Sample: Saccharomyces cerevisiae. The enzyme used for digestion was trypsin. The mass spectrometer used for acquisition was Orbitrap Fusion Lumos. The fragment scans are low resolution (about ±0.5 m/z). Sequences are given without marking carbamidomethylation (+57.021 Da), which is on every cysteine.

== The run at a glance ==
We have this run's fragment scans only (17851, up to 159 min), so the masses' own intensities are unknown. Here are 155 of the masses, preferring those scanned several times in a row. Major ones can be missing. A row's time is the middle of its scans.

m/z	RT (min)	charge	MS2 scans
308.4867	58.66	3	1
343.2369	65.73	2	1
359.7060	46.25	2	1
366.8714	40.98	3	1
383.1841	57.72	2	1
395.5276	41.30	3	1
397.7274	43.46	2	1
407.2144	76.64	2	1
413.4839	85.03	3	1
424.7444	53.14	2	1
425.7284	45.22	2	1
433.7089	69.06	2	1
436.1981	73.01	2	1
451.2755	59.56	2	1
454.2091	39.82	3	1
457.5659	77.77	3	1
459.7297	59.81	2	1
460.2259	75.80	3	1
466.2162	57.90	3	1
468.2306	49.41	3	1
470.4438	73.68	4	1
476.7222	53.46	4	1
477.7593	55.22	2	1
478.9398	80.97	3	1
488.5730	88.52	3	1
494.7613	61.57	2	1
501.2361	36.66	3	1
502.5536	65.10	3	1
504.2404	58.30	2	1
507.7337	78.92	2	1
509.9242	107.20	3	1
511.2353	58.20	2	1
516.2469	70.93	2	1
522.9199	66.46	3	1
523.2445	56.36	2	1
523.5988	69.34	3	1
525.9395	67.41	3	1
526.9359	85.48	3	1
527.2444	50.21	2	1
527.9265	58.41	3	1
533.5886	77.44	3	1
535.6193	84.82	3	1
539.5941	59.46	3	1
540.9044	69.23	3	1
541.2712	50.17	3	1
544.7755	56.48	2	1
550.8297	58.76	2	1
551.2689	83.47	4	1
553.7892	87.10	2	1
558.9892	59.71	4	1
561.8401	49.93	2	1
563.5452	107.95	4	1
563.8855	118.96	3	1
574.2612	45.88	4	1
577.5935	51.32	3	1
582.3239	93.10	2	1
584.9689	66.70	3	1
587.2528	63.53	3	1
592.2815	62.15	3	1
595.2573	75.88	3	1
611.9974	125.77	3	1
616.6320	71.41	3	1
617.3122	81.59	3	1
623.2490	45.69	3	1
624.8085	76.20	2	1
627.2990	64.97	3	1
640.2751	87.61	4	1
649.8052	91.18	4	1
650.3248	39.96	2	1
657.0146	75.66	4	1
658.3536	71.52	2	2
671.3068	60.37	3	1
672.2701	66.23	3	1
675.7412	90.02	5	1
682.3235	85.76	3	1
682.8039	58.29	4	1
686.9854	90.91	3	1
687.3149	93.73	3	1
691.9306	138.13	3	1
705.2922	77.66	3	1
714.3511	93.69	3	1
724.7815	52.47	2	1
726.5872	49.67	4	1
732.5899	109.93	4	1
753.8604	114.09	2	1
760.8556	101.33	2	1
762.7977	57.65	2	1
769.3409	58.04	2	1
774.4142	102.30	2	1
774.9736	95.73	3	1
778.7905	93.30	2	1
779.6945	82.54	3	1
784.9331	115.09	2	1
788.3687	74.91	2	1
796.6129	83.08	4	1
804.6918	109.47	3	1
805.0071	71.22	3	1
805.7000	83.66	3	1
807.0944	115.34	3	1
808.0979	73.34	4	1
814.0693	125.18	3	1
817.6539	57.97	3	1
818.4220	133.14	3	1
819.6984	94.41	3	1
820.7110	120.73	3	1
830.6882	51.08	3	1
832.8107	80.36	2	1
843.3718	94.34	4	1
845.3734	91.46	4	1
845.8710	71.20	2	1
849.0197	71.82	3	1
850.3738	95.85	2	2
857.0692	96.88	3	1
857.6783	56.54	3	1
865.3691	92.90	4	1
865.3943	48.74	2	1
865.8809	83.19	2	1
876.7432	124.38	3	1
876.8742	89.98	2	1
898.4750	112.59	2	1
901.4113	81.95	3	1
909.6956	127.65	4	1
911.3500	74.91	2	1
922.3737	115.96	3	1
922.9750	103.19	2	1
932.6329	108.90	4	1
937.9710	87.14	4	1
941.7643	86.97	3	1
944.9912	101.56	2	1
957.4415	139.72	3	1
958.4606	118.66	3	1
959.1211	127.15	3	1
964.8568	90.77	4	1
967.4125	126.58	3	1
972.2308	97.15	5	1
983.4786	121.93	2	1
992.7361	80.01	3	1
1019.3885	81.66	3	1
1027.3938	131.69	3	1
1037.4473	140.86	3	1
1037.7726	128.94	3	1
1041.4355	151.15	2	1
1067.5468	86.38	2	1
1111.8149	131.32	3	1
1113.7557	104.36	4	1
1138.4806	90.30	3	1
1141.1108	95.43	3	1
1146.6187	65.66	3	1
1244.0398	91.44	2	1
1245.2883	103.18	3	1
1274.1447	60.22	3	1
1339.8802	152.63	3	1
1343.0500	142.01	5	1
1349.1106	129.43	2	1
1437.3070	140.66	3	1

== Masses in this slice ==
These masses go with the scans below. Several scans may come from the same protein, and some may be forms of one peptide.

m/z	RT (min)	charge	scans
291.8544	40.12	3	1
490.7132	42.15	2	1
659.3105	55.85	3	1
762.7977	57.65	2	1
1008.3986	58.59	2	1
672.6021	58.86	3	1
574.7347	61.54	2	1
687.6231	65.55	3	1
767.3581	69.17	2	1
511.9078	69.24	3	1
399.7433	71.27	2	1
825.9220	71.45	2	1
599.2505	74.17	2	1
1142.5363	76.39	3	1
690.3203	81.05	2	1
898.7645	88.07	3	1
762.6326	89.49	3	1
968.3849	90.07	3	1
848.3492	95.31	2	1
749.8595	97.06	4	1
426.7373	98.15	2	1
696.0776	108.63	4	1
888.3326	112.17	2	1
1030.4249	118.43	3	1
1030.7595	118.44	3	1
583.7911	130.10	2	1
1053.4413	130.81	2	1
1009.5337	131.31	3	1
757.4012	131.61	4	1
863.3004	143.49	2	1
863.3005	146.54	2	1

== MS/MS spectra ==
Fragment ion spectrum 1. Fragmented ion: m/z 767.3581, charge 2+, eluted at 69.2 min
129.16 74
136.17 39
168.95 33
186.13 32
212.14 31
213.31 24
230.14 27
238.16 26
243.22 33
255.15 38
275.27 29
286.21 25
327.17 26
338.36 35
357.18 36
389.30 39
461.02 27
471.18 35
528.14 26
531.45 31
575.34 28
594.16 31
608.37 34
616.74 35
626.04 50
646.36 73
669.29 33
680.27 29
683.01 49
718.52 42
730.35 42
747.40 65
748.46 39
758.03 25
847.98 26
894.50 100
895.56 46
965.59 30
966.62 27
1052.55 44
Identified fragments:
275.27: y2
389.30: y3
646.36: y6
747.40: y7
894.50: y8
965.59: y9
1052.55: y10
186.13: b2
626.04: y12-H3PO4^2
683.01: y13-H3PO4^2
255.15: b3-H3PO4
471.18: b5-H3PO4
718.52: precursor-H3PO4^2
748.46: y7 13C
895.56: y8 13C
Possible sequences:
  ANS(ph)ESAFTGSLNKK (0.95)
Protein: Guanine nucleotide exchange factor LTE1 (LTE1, P07866)

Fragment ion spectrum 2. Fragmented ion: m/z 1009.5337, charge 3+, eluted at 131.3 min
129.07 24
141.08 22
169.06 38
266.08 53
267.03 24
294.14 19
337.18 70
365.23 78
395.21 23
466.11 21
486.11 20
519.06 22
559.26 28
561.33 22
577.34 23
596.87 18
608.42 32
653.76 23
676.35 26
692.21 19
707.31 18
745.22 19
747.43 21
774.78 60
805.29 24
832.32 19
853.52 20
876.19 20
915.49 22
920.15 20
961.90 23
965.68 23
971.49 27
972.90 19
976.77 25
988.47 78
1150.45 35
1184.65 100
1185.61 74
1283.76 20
Identified fragments:
692.21: y6
988.47: y9
1283.76: y12
774.78: y15^2
169.06: b2
266.08: b3
365.23: b4
608.42: b7
915.49: b10
129.07: y1-H2O
561.33: y5-NH3
141.08: a2
337.18: a4
971.49: y9-NH3 or b21-H3PO4^2
1184.65: y11 or b13-H3PO4
976.77: precursor-H3PO4^3
Possible sequences:
  APPVTAAPLPSVT(ph)PVPPAVPVPQANTSNEK (0.65)
  APPVTAAPLPS(ph)VTPVPPAVPVPQANTSNEK (0.25)
These differ only in where the modification sits.
Protein: Actin cytoskeleton-regulatory complex protein PAN1 (PAN1, P32521)

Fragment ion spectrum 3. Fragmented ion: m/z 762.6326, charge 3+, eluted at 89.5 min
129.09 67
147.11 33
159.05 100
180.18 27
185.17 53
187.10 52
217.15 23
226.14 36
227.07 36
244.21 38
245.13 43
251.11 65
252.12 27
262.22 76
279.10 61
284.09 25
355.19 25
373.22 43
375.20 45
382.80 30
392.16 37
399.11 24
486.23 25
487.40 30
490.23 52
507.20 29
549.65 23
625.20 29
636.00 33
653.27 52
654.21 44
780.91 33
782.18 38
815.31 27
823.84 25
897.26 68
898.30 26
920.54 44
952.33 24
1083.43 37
Identified fragments:
147.11: y1
262.22: y2
375.20: y3
490.23: y4
653.27: y5
897.26: y7
1083.43: y9
244.21: b2
373.22: b3
187.10: b3^2
487.40: b8^2
129.09: y1-H2O
226.14: b2-H2O
355.19: b3-H2O
898.30: y7 13C
Possible sequences:
  DKEFTGS(ph)QDDGEDEYDLDK (0.65)
  DKEFT(ph)GSQDDGEDEYDLDK (0.35)
These differ only in where the modification sits.
Protein: M-phase phosphoprotein 6 homolog (MPP6, P53725)

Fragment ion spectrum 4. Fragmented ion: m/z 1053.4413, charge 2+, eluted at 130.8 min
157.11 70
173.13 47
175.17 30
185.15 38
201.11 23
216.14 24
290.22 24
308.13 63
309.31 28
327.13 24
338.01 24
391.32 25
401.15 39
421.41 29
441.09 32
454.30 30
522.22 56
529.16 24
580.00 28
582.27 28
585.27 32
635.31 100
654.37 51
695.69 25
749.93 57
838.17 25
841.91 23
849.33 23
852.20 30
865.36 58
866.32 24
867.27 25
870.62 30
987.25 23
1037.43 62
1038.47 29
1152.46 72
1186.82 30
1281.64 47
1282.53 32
Identified fragments:
175.17: y1
522.22: y4
635.31: y5
865.36: y7
1037.43: y9
1152.46: y10
1281.64: y11
185.15: b2
529.16: b5
157.11: a2
866.32: y7 13C
1038.47: y9 13C
1282.53: y11 13C
Possible sequences:
  ALENTS(ph)EEDGDDDLSLFR (0.80)
  ALENT(ph)SEEDGDDDLSLFR (0.20)
These differ only in where the modification sits.
Protein: E3 ubiquitin-protein ligase complex SLX5-SLX8 subunit SLX8 (SLX8, P40072)

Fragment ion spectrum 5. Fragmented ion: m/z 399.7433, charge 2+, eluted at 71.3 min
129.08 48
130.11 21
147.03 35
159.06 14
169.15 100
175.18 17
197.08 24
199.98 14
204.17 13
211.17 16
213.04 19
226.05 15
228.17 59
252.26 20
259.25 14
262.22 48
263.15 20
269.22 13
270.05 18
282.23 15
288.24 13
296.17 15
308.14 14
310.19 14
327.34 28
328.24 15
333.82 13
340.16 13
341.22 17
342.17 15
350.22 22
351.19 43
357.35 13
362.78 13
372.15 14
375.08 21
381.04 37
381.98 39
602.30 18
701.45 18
Identified fragments:
147.03: y1
262.22: y2
375.08: y3
602.30: y5
701.45: y6
351.19: y6^2
197.08: b2
310.19: b3
129.08: y1-H2O
169.15: a2
282.23: a3
Possible sequences:
  PVLNLDK (0.85)
  NVLPDLK (0.10)
Different peptides fit this precursor.

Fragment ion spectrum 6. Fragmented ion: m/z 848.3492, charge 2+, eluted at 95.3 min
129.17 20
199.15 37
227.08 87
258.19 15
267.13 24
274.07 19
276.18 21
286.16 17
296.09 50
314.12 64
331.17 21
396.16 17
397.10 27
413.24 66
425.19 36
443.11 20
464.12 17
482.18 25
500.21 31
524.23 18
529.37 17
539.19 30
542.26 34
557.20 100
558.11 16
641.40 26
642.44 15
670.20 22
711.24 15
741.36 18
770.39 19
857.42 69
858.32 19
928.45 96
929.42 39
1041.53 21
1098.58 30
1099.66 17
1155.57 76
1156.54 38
Identified fragments:
276.18: y2
413.24: y3
542.26: y4
641.40: y5
770.39: y6
857.42: y7
928.45: y8
1041.53: y9
1098.58: y10
1155.57: y11
129.17: y1-H2O
258.19: y2-H2O
396.16: y3-NH3
524.23: y4-H2O
227.08: b2-H3PO4
314.12: b3-H3PO4
443.11: b4-H3PO4
500.21: b5-H3PO4
557.20: b6-H3PO4
670.20: b7-H3PO4
741.36: b8-H3PO4
558.11: b6-H3PO4 13C
858.32: y7 13C
929.42: y8 13C
1099.66: y10 13C
1156.54: y11 13C
Possible sequences:
  (ac)-S(ph)DSEGGLASEVEHEK (0.55)
  (ac)-SDS(ph)EGGLASEVEHEK (0.45)
These differ only in where the modification sits.
Protein: Chromatin structure-remodeling complex subunit RSC7 (NPL6, P32832)

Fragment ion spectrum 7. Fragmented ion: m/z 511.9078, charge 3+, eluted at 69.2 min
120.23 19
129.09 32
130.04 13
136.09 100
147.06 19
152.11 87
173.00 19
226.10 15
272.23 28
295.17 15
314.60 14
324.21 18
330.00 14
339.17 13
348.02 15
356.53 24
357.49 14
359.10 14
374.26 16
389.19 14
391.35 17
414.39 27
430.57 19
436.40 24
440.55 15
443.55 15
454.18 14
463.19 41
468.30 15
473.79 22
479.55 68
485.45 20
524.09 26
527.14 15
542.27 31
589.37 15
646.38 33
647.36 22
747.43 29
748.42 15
Same neutral mass as scan 1, at another charge and at about the same time. The peaks in common include scan 1's y3, y6 and y7.
Identified fragments:
147.06: y1
389.19: y3
589.37: y5
295.17: y5^2
646.38: y6
747.43: y7
374.26: y7^2
527.14: y10^2
129.09: y1-H2O
542.27: b6-H3PO4
479.55: precursor-H3PO4^3
120.23: F immonium
748.42: y7 13C
Possible sequences:
  ANS(ph)ESAFTGSLNKK (0.80)
  ANSES(ph)AFTGSLNKK (0.20)
These differ only in where the modification sits.
Protein: Guanine nucleotide exchange factor LTE1 (LTE1, P07866)

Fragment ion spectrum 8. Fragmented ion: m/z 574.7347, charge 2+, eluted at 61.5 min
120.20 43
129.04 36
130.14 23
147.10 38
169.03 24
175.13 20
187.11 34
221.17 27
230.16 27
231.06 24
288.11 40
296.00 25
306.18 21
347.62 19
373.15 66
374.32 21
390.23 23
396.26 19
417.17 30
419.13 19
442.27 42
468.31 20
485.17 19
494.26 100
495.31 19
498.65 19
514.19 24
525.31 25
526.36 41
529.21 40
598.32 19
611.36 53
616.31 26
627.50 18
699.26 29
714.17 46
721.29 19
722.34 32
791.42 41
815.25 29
Identified fragments:
147.10: y1
373.15: y3
714.17: y6
815.25: y7
187.11: b2
129.04: y1-H2O
442.27: y4-H3PO4
529.21: y5-H3PO4
616.31: y6-H3PO4
169.03: b2-H2O
417.17: b4-H2O
306.18: a3
120.20: F immonium
374.32: y3 13C
Possible sequences:
  EGFTSSS(ph)PEK (0.90)
  EGFTSS(ph)SPEK (0.05)
These differ only in where the modification sits.
Protein: Guanine nucleotide exchange factor LTE1 (LTE1, P07866)

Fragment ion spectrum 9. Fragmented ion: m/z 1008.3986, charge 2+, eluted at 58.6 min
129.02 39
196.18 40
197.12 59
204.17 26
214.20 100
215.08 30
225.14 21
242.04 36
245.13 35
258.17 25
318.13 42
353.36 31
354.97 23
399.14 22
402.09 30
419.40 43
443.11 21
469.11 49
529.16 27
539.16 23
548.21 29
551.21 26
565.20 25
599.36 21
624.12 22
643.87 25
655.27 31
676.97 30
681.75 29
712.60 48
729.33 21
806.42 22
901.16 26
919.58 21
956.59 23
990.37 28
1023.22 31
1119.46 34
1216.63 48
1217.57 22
Identified fragments:
204.17: y2
318.13: y3
419.40: y4
548.21: y5
676.97: y6
806.42: y7
242.04: b2
129.02: y1-H2O
990.37: y9-H3PO4
1119.46: y10-H3PO4
225.14: b2-NH3
469.11: b4-NH3
539.16: b5-H2O
214.20: a2
529.16: a5
Possible sequences:
  QIEDAQNES(ph)DEEETNGK (0.99)
Protein: Actin cytoskeleton-regulatory complex protein PAN1 (PAN1, P32521)

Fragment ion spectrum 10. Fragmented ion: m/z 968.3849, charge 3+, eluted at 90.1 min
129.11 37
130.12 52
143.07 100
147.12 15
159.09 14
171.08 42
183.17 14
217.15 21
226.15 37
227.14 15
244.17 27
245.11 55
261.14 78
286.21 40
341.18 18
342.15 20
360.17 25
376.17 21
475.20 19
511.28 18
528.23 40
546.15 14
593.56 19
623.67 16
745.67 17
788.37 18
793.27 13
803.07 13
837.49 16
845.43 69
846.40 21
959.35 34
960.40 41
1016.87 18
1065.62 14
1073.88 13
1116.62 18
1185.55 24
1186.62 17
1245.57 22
Identified fragments:
147.12: y1
261.14: y2
376.17: y3
475.20: y4
546.15: y5
1116.62: y10
1245.57: y11
745.67: y13^2
803.07: y14^2
1065.62: y18^2
171.08: b2
286.21: b3
129.11: y1-H2O
130.12: y1-NH3
244.17: y2-NH3
528.23: y5-H2O
837.49: y15-H3PO4^2
1016.87: y18-H3PO4^2
1073.88: y19-H3PO4^2
845.43: b15-H3PO4^2
143.07: a2
159.09: W immonium
Possible sequences:
  GLDEDEDDGWS(ph)DEDESNNRVAVDNK (0.98)
Protein: Actin cytoskeleton-regulatory complex protein PAN1 (PAN1, P32521)

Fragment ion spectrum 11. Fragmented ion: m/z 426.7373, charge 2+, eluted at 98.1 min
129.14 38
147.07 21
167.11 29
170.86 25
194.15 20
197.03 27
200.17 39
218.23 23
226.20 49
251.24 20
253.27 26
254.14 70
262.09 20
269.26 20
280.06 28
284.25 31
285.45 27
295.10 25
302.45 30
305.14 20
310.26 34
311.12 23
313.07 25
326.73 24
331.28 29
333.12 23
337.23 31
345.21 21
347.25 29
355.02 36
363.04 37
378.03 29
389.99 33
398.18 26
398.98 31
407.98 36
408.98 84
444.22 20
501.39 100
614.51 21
Identified fragments:
147.07: y1
218.23: y2
331.28: y3
444.22: y4
501.39: y5
251.24: y5^2
614.51: y6
408.98: b4
129.14: y1-H2O
200.17: y2-H2O
254.14: b3-H3PO4
378.03: precursor-H3PO4^2
Possible sequences:
  S(ph)AIGLLAK (0.99)
Protein: Guanine nucleotide exchange factor LTE1 (LTE1, P07866)

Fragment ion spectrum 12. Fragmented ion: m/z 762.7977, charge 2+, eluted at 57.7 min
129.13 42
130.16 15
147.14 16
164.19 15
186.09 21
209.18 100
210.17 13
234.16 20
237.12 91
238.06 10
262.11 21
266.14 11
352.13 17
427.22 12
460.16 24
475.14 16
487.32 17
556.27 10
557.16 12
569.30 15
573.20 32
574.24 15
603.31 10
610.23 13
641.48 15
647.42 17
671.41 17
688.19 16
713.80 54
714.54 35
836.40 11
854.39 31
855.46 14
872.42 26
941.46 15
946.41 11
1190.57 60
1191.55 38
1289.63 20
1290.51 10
Identified fragments:
147.14: y1
262.11: y2
671.41: y5
237.12: b2
352.13: b3
610.23: b5
854.39: b7
129.13: y1-H2O
460.16: y4-H3PO4
573.20: y5-H3PO4
688.19: y6-H3PO4
946.41: y8-H3PO4
1190.57: y10-H3PO4
1289.63: y11-H3PO4
836.40: b7-H2O
209.18: a2
713.80: precursor-H3PO4^2
574.24: y5-H3PO4 13C
855.46: b7 13C
1191.55: y10-H3PO4 13C
1290.51: y11-H3PO4 13C
Possible sequences:
  HVDEEEDLS(ph)EDK (0.99)
Protein: Chromatin structure-remodeling complex subunit RSC7 (NPL6, P32832)

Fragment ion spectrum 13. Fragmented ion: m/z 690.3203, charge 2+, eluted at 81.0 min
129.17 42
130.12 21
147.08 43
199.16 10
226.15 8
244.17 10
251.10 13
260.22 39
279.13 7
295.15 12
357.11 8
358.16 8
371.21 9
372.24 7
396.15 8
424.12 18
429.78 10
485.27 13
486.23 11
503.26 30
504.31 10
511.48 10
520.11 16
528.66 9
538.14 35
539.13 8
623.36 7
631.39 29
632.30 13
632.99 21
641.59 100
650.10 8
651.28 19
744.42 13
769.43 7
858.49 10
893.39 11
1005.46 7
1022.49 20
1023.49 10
Identified fragments:
147.08: y1
260.22: y2
503.26: y4
631.39: y5
744.42: y6
858.49: y7
429.78: y7^2
226.15: b2
129.17: y1-H2O
371.21: y3-H2O
295.15: b3-H3PO4
424.12: b4-H3PO4
538.14: b5-H3PO4
651.28: b6-H3PO4
893.39: b8-H3PO4
1022.49: b9-H3PO4
485.27: y4-H2O or y8-H2O^2
641.59: precursor-H3PO4^2
504.31: y4 13C
539.13: b5-H3PO4 13C
632.30: y5 13C
1023.49: b9-H3PO4 13C
Possible sequences:
  (pyro)-QNS(ph)ENIKNELK (0.99)
Protein: Vacuolar protein sorting-associated protein IST1 (IST1, P53843)

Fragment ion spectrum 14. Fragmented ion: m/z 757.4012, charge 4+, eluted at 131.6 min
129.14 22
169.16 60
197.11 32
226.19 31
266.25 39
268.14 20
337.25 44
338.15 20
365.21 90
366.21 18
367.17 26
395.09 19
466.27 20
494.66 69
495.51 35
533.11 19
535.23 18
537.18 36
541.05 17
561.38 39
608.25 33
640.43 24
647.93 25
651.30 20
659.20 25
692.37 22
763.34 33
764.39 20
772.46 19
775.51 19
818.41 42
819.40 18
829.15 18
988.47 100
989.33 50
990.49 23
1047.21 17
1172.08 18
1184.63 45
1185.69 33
Identified fragments:
692.37: y6
763.34: y7
988.47: y9
494.66: y9^2
1184.63: y11
169.16: b2
266.25: b3
365.21: b4
466.27: b5
537.18: b6
608.25: b7
818.41: b9
129.14: y1-H2O
366.21: b4 13C
764.39: y7 13C
819.40: b9 13C
989.33: y9 13C
1185.69: y11 13C
Possible sequences:
  APPVTAAPLPSVT(ph)PVPPAVPVPQANTSNEK (0.70)
  APPVTAAPLPS(ph)VTPVPPAVPVPQANTSNEK (0.20)
These differ only in where the modification sits.
Protein: Actin cytoskeleton-regulatory complex protein PAN1 (PAN1, P32521)

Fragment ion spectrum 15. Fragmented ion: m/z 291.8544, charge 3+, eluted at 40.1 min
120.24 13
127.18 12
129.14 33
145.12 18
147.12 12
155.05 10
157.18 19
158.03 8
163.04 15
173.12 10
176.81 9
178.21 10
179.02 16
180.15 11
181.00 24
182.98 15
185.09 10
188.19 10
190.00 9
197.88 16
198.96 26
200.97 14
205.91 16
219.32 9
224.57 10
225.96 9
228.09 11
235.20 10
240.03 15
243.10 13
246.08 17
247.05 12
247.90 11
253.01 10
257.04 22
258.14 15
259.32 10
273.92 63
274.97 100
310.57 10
Identified fragments:
147.12: y1
274.97: y2
129.14: y1-H2O
Possible sequences:
  KEVIEKK (0.40)
Protein: Vacuolar protein sorting-associated protein IST1 (IST1, P53843), if the peptide is right

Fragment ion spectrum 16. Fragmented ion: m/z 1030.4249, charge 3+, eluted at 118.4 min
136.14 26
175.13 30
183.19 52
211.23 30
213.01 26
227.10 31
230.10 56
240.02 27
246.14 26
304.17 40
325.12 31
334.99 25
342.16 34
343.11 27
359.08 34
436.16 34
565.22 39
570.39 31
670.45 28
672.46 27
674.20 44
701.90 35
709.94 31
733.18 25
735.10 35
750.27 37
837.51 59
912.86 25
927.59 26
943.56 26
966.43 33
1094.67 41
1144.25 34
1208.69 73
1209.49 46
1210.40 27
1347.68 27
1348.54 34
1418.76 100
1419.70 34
Identified fragments:
175.13: y1
334.99: y2
436.16: y3
565.22: y4
750.27: y6
837.51: y7
966.43: y8
1094.67: y9
1208.69: y10
1418.76: y12
709.94: y12^2
570.39: b5
733.18: b6
1347.68: b12-H3PO4
136.14: Y immonium
1209.49: y10 13C
1419.70: y12 13C
Possible sequences:
  NPNEDYEDDS(ph)EGLLPLNQESNAETCR (0.90)
  NPNEDY(ph)EDDSEGLLPLNQESNAETCR (0.05)
These differ only in where the modification sits.
Protein: Autophagy-related protein 20 (ATG20, Q07528)

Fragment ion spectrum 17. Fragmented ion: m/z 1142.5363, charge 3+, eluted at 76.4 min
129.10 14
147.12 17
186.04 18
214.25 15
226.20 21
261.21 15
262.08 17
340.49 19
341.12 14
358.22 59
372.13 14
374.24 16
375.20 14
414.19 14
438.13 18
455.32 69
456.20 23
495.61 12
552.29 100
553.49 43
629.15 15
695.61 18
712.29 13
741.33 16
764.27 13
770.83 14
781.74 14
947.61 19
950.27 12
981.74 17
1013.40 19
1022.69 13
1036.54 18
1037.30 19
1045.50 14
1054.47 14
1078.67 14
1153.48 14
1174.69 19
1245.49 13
Identified fragments: none
Possible sequences: no peptide assigned

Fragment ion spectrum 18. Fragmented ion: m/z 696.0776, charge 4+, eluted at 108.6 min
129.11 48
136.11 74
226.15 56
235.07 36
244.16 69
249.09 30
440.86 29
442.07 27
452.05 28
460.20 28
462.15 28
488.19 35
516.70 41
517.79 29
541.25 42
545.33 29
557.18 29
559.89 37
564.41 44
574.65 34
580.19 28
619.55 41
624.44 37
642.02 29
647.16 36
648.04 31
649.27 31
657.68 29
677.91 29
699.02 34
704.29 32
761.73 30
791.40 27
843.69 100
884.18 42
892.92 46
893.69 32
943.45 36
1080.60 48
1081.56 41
Identified fragments:
244.16: y2
943.45: y8
1080.60: y9
761.73: y13^2
843.69: y14^2
892.92: y15^2
884.18: b8
129.11: y1-H2O
226.15: y2-H2O
136.11: Y immonium
1081.56: y9 13C
Possible sequences:
  NDS(ph)PSDTSIVYETVIHDNDLNKPK (0.60)
  NDSPS(ph)DTSIVYETVIHDNDLNKPK (0.15)
  NDSPSDTS(ph)IVYETVIHDNDLNKPK (0.05)
  NDSPSDT(ph)SIVYETVIHDNDLNKPK (0.05)
These differ only in where the modification sits.
Protein: Chromatin structure-remodeling complex subunit RSC7 (NPL6, P32832)

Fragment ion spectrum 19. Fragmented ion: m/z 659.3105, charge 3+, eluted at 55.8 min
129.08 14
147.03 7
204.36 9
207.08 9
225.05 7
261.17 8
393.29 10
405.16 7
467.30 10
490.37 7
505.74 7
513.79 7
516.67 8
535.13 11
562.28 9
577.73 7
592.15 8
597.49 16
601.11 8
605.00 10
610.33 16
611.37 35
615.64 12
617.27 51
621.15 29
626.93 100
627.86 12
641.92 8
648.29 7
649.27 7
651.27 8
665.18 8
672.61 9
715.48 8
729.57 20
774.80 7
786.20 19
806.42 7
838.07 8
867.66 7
Identified fragments:
147.03: y1
204.36: y2
261.17: y3
405.16: y5
615.64: y12^2
672.61: y13^2
729.57: y14^2
516.67: b8^2
129.08: y1-H2O
207.08: b2-H3PO4
535.13: b5-H3PO4
648.29: b6-H3PO4
467.30: b8-H3PO4^2
838.07: b16-H3PO4^2
786.20: y15^2 or b13^2
626.93: precursor-H3PO4^3
Possible sequences:
  S(ph)HTINLERPNNNTGSGGK (0.70)
  SHT(ph)INLERPNNNTGSGGK (0.30)
These differ only in where the modification sits.
Protein: Autophagy-related protein 20 (ATG20, Q07528)

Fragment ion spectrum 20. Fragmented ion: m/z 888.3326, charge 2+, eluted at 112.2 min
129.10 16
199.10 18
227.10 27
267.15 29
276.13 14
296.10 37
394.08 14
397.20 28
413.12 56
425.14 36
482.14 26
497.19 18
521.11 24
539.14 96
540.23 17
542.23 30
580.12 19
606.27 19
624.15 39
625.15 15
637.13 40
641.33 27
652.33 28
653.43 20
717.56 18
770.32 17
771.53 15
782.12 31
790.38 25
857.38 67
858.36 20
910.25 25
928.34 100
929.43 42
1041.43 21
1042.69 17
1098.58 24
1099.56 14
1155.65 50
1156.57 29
Identified fragments:
276.13: y2
413.12: y3
542.23: y4
641.33: y5
770.32: y6
857.38: y7
928.34: y8
1041.43: y9
521.11: y9^2
1098.58: y10
1155.65: y11
129.10: y1-H2O
227.10: b2-H3PO4
394.08: b3-H3PO4
580.12: b5-H3PO4
637.13: b6-H3PO4
858.36: y7 13C
929.43: y8 13C
1099.56: y10 13C
1156.57: y11 13C
Possible sequences:
  (ac)-S(ph)DS(ph)EGGLASEVEHEK (0.99)
Protein: Chromatin structure-remodeling complex subunit RSC7 (NPL6, P32832)

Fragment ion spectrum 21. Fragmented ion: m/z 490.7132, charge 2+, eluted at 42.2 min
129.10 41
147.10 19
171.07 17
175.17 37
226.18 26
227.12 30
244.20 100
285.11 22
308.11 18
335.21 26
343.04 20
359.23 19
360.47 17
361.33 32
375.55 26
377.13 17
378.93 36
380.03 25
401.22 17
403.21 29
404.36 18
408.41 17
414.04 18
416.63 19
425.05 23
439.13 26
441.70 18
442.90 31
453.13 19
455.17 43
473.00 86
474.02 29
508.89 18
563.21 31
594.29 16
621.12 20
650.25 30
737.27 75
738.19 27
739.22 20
Identified fragments:
175.17: y1
403.21: y3
563.21: y4
650.25: y5
737.27: y6
244.20: b2
227.12: b2-NH3
738.19: y6 13C
Possible sequences:
  NESSCLDR (0.99)
Protein: Mitochondrial import inner membrane translocase subunit TIM10 (TIM10, P87108)

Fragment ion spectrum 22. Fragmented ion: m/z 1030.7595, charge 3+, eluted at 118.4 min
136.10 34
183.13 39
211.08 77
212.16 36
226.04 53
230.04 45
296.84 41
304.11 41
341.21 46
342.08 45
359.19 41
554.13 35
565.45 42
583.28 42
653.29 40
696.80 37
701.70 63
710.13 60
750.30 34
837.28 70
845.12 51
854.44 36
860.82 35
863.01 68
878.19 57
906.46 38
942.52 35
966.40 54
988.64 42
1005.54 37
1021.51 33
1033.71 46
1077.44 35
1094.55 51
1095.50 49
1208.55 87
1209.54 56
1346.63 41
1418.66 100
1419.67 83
Identified fragments:
565.45: y4
750.30: y6
837.28: y7
966.40: y8
1094.55: y9
1208.55: y10
1418.66: y12
1209.54: y10 13C
1419.67: y12 13C
Possible sequences:
  NPNEDY(ph)EDDSEGLLPLNQESNAETCR at M+1 (0.75)
  NPNEDYEDDS(ph)EGLLPLNQESNAETCR at M+1 (0.15)
These differ only in where the modification sits.
Protein: Autophagy-related protein 20 (ATG20, Q07528)

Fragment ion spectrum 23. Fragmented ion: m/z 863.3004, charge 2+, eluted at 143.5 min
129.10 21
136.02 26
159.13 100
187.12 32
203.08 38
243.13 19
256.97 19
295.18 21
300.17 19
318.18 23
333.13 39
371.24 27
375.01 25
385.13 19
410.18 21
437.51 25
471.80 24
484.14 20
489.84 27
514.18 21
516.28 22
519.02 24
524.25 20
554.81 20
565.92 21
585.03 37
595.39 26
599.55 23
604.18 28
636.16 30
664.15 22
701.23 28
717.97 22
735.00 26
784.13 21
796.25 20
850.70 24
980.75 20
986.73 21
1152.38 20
Identified fragments:
333.13: b3
595.39: b5
203.08: y2-H3PO4
318.18: y3-H3PO4
375.01: y4-H3PO4
604.18: y6-H3PO4
Possible sequences:
  ANM(ox)FDALMNNDGDS(ph)D (0.95)
Protein: Eukaryotic initiation factor 4F subunit p130 (TIF4632, P39936)

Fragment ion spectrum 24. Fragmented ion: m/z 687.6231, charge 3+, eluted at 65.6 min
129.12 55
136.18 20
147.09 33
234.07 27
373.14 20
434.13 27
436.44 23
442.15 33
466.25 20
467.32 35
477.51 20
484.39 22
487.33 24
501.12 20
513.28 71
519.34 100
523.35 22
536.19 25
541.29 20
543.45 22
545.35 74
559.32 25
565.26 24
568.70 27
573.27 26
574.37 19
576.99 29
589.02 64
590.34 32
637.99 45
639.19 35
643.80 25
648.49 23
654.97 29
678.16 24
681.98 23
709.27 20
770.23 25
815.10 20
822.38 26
Identified fragments:
147.09: y1
234.07: y2
678.16: y12^2
442.15: b4
129.12: y1-H2O
822.38: b8-H3PO4
573.27: b10-H2O^2
576.99: b11-H3PO4^2
654.97: precursor-H3PO4^3
Possible sequences:
  IAKEPS(ph)VDNESEDMSDSK (0.45)
  IAKEPSVDNES(ph)EDMSDSK (0.35)
  IAKEPSVDNESEDMS(ph)DSK (0.10)
These differ only in where the modification sits.
Protein: Guanine nucleotide exchange factor LTE1 (LTE1, P07866)

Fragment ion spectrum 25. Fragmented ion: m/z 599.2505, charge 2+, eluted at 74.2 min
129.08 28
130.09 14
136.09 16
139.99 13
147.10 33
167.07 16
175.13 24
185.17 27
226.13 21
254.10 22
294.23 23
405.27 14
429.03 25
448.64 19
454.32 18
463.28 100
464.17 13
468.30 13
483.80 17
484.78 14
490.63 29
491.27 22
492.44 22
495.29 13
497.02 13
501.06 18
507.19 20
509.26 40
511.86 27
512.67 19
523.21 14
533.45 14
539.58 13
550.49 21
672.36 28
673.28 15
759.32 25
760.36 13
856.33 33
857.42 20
Identified fragments:
294.23: y2
509.26: y4
672.36: y5
759.32: y6
856.33: y7
175.13: b2
129.08: y1-H2O
491.27: y4-H2O
463.28: y8-H3PO4^2
147.10: y1 or a2
550.49: precursor-H3PO4^2
136.09: Y immonium
673.28: y5 13C
760.36: y6 13C
857.42: y7 13C
Possible sequences:
  SSS(ph)PSYSQFK (0.98)
Protein: Actin cytoskeleton-regulatory complex protein PAN1 (PAN1, P32521)

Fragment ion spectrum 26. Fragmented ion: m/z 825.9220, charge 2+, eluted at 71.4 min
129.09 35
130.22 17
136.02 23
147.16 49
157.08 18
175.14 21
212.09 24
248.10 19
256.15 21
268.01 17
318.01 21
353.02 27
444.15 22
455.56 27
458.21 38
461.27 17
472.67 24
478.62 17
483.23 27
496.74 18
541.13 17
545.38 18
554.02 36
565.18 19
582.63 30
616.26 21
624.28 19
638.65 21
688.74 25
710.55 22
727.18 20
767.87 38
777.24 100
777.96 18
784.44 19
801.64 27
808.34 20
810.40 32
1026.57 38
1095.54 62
Identified fragments:
147.16: y1
458.21: y4
256.15: b2
483.23: b4
582.63: b5
810.40: b7
1026.57: b9
129.09: y1-H2O
353.02: b3-NH3
565.18: b5-NH3
1095.54: b10-H3PO4
777.24: precursor-H3PO4^2
Possible sequences:
  VRNIVNNTDS(ph)PTLK (0.90)
  VRNIVNNT(ph)DSPTLK (0.05)
These differ only in where the modification sits.
Protein: Guanine nucleotide exchange factor LTE1 (LTE1, P07866)

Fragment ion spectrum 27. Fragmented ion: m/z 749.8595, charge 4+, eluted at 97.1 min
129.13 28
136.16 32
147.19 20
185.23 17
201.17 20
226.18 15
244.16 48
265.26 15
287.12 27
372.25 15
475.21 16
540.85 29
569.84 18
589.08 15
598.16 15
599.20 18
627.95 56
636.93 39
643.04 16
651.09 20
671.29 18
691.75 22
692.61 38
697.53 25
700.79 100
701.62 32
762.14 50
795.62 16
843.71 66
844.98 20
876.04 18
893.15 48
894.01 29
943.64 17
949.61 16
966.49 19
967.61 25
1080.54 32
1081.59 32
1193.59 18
Identified fragments:
147.19: y1
244.16: y2
372.25: y3
599.20: y5
943.64: y8
1080.54: y9
540.85: y9^2
1193.59: y10
762.14: y13^2
843.71: y14^2
893.15: y15^2
949.61: y16^2
876.04: b23^3
129.13: y1-H2O
226.18: y2-H2O
697.53: y12^2 or y6-NH3
136.16: Y immonium
Possible sequences:
  SKNDS(ph)PSDTSIVYETVIHDNDLNKPK (0.50)
  S(ph)KNDSPSDTSIVYETVIHDNDLNKPK (0.30)
  SKNDSPS(ph)DTSIVYETVIHDNDLNKPK (0.10)
These differ only in where the modification sits.
Protein: Chromatin structure-remodeling complex subunit RSC7 (NPL6, P32832)

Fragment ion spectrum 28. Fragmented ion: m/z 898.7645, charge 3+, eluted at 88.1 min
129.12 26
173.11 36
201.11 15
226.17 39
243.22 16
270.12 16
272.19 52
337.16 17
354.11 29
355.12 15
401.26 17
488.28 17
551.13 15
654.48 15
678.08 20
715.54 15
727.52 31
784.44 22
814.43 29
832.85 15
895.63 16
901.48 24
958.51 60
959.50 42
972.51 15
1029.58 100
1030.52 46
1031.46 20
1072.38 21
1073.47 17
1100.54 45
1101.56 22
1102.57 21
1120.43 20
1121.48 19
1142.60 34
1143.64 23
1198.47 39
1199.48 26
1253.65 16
Identified fragments:
272.19: y2
401.26: y3
727.52: y6
814.43: y7
901.48: y8
958.51: y9
1029.58: y10
1142.60: y11
1120.43: y20^2
201.11: b2
1198.47: b10
832.85: b14^2
1253.65: y12-NH3
270.12: b3-H2O
972.51: b9-H3PO4
1100.54: b10-H3PO4
173.11: a2
959.50: y9 13C
1030.52: y10 13C
1101.56: b10-H3PO4 13C
1143.64: y11 13C
1199.48: b10 13C
Possible sequences:
  SISS(ph)ENSREQPQQIAGSSNLVEPR at M+1 (0.40)
  SIS(ph)SENSREQPQQIAGSSNLVEPR at M+1 (0.35)
  SISSENS(ph)REQPQQIAGSSNLVEPR at M+1 (0.20)
  S(ph)ISSENSREQPQQIAGSSNLVEPR at M+1 (0.05)
These differ only in where the modification sits.
Protein: Actin cytoskeleton-regulatory complex protein PAN1 (PAN1, P32521)

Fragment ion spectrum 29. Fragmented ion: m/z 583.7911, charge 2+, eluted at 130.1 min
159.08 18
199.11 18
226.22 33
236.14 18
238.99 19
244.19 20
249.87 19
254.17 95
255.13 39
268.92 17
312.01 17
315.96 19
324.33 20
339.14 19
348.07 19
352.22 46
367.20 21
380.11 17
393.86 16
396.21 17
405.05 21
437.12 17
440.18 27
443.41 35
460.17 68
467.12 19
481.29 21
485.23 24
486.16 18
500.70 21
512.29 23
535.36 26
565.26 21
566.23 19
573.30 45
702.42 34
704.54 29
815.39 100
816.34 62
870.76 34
Identified fragments:
460.17: y4
573.30: y5
702.42: y6
815.39: y7
238.99: b2
254.17: b3-H3PO4
367.20: b4-H3PO4
437.12: a4
816.34: y7 13C
Possible sequences:
  S(ph)ALLEIPGMR (0.99)
Protein: Autophagy-related protein 20 (ATG20, Q07528)

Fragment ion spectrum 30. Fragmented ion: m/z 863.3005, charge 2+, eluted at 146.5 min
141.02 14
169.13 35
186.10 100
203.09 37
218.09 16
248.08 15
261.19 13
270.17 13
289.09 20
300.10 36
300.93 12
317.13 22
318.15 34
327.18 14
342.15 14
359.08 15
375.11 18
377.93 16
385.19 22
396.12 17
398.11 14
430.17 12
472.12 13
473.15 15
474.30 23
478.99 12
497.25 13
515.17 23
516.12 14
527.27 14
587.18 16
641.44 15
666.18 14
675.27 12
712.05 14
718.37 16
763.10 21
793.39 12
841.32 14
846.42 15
Identified fragments:
473.15: y4
186.10: b2
317.13: b3
203.09: y2-H3PO4
318.15: y3-H3PO4
398.11: y3-H2O
375.11: y4-H3PO4
718.37: y7-H3PO4
169.13: b2-NH3
300.10: b3-NH3
289.09: a3
Possible sequences:
  ANMFDALM(ox)NNDGDS(ph)D (0.95)
Protein: Eukaryotic initiation factor 4F subunit p130 (TIF4632, P39936)

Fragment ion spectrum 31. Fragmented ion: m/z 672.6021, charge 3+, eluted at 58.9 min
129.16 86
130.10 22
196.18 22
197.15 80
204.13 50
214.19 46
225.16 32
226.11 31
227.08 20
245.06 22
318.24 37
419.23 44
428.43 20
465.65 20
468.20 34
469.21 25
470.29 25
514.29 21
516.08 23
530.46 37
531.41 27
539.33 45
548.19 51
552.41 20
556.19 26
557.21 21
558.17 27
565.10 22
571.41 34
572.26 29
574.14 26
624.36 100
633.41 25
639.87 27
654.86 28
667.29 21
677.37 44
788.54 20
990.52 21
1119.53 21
Same neutral mass as scan 9, in a different charge state and at about the same time. Recurring here: that scan's y2, y3, y4 and y6.
Identified fragments:
204.13: y2
318.24: y3
419.23: y4
677.37: y6
129.16: y1-H2O
990.52: y9-H3PO4
1119.53: y10-H3PO4
225.16: b2-NH3
468.20: b4-H2O
667.29: b6-H2O
214.19: a2
539.33: b9-H2O^2 or b5-H2O
548.19: y5 or b9^2
Possible sequences:
  QIEDAQNES(ph)DEEETNGK (0.99)
Protein: Actin cytoskeleton-regulatory complex protein PAN1 (PAN1, P32521)

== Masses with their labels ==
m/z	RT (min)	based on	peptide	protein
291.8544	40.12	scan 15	KEVIEKK (only a guess)	IST1, if the peptide is right
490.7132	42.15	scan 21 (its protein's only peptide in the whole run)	NESSCLDR	TIM10 (rests on one peptide)
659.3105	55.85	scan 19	S(ph)HTINLERPNNNTGSGGK (site uncertain)	ATG20
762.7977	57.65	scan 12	HVDEEEDLS(ph)EDK	NPL6
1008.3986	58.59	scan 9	QIEDAQNES(ph)DEEETNGK	PAN1
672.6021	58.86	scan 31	QIEDAQNES(ph)DEEETNGK	PAN1
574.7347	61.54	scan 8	EGFTSSS(ph)PEK (site uncertain)	LTE1
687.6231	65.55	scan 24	IAKEPS(ph)VDNESEDMSDSK (site uncertain)	LTE1
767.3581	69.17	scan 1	ANS(ph)ESAFTGSLNKK	LTE1
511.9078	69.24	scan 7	ANS(ph)ESAFTGSLNKK (site uncertain)	LTE1
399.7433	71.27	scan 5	PVLNLDK	-
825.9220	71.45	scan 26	VRNIVNNTDS(ph)PTLK (site uncertain)	LTE1
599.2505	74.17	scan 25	SSS(ph)PSYSQFK	PAN1
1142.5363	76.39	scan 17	unknown	-
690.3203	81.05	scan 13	(pyro)-QNS(ph)ENIKNELK	IST1
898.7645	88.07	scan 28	SISS(ph)ENSREQPQQIAGSSNLVEPR at M+1 (site uncertain)	PAN1
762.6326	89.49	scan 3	DKEFTGS(ph)QDDGEDEYDLDK (site uncertain)	MPP6
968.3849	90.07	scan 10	GLDEDEDDGWS(ph)DEDESNNRVAVDNK	PAN1
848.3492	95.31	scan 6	(ac)-S(ph)DSEGGLASEVEHEK (site uncertain)	NPL6
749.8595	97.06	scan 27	SKNDS(ph)PSDTSIVYETVIHDNDLNKPK (site uncertain)	NPL6
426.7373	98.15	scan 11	S(ph)AIGLLAK	LTE1
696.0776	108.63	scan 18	NDS(ph)PSDTSIVYETVIHDNDLNKPK (site uncertain)	NPL6
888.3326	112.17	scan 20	(ac)-S(ph)DS(ph)EGGLASEVEHEK	NPL6
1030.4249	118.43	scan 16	NPNEDYEDDS(ph)EGLLPLNQESNAETCR (site uncertain)	ATG20
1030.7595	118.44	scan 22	NPNEDY(ph)EDDSEGLLPLNQESNAETCR at M+1 (site uncertain)	ATG20
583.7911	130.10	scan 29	S(ph)ALLEIPGMR	ATG20
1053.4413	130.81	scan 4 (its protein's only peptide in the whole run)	ALENTS(ph)EEDGDDDLSLFR (site uncertain)	SLX8 (rests on one peptide)
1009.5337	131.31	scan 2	APPVTAAPLPSVT(ph)PVPPAVPVPQANTSNEK (site uncertain)	PAN1
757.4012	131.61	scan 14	APPVTAAPLPSVT(ph)PVPPAVPVPQANTSNEK (site uncertain)	PAN1
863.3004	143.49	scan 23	ANM(ox)FDALMNNDGDS(ph)D	TIF4632
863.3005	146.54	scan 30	ANMFDALM(ox)NNDGDS(ph)D	TIF4632

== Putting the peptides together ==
- Scans 1, 7, 8, 11, 24 and 26: 5 peptides of Guanine nucleotide exchange factor LTE1 (LTE1, P07866). These scans cover residues 266-283, 372-379, 680-693, 1026-1039 and 1139-1148 of its 1435 residues.
- Scans 2, 9, 10, 14, 25, 28 and 31: 5 peptides of Actin cytoskeleton-regulatory complex protein PAN1 (PAN1, P32521). These scans cover residues 1001-1010, 1047-1070, 1172-1188, 1271-1295 and 1309-1338 of its 1480 residues.
- Scans 6, 12, 18, 20 and 27: 4 peptides of Chromatin structure-remodeling complex subunit RSC7 (NPL6, P32832). These scans cover residues 2-16, 78-89 and 374-399 of its 435 residues.
- Scans 16, 19, 22 and 29: 3 peptides of Autophagy-related protein 20 (ATG20, Q07528). These scans cover residues 90-99, 105-130 and 515-532 of its 640 residues.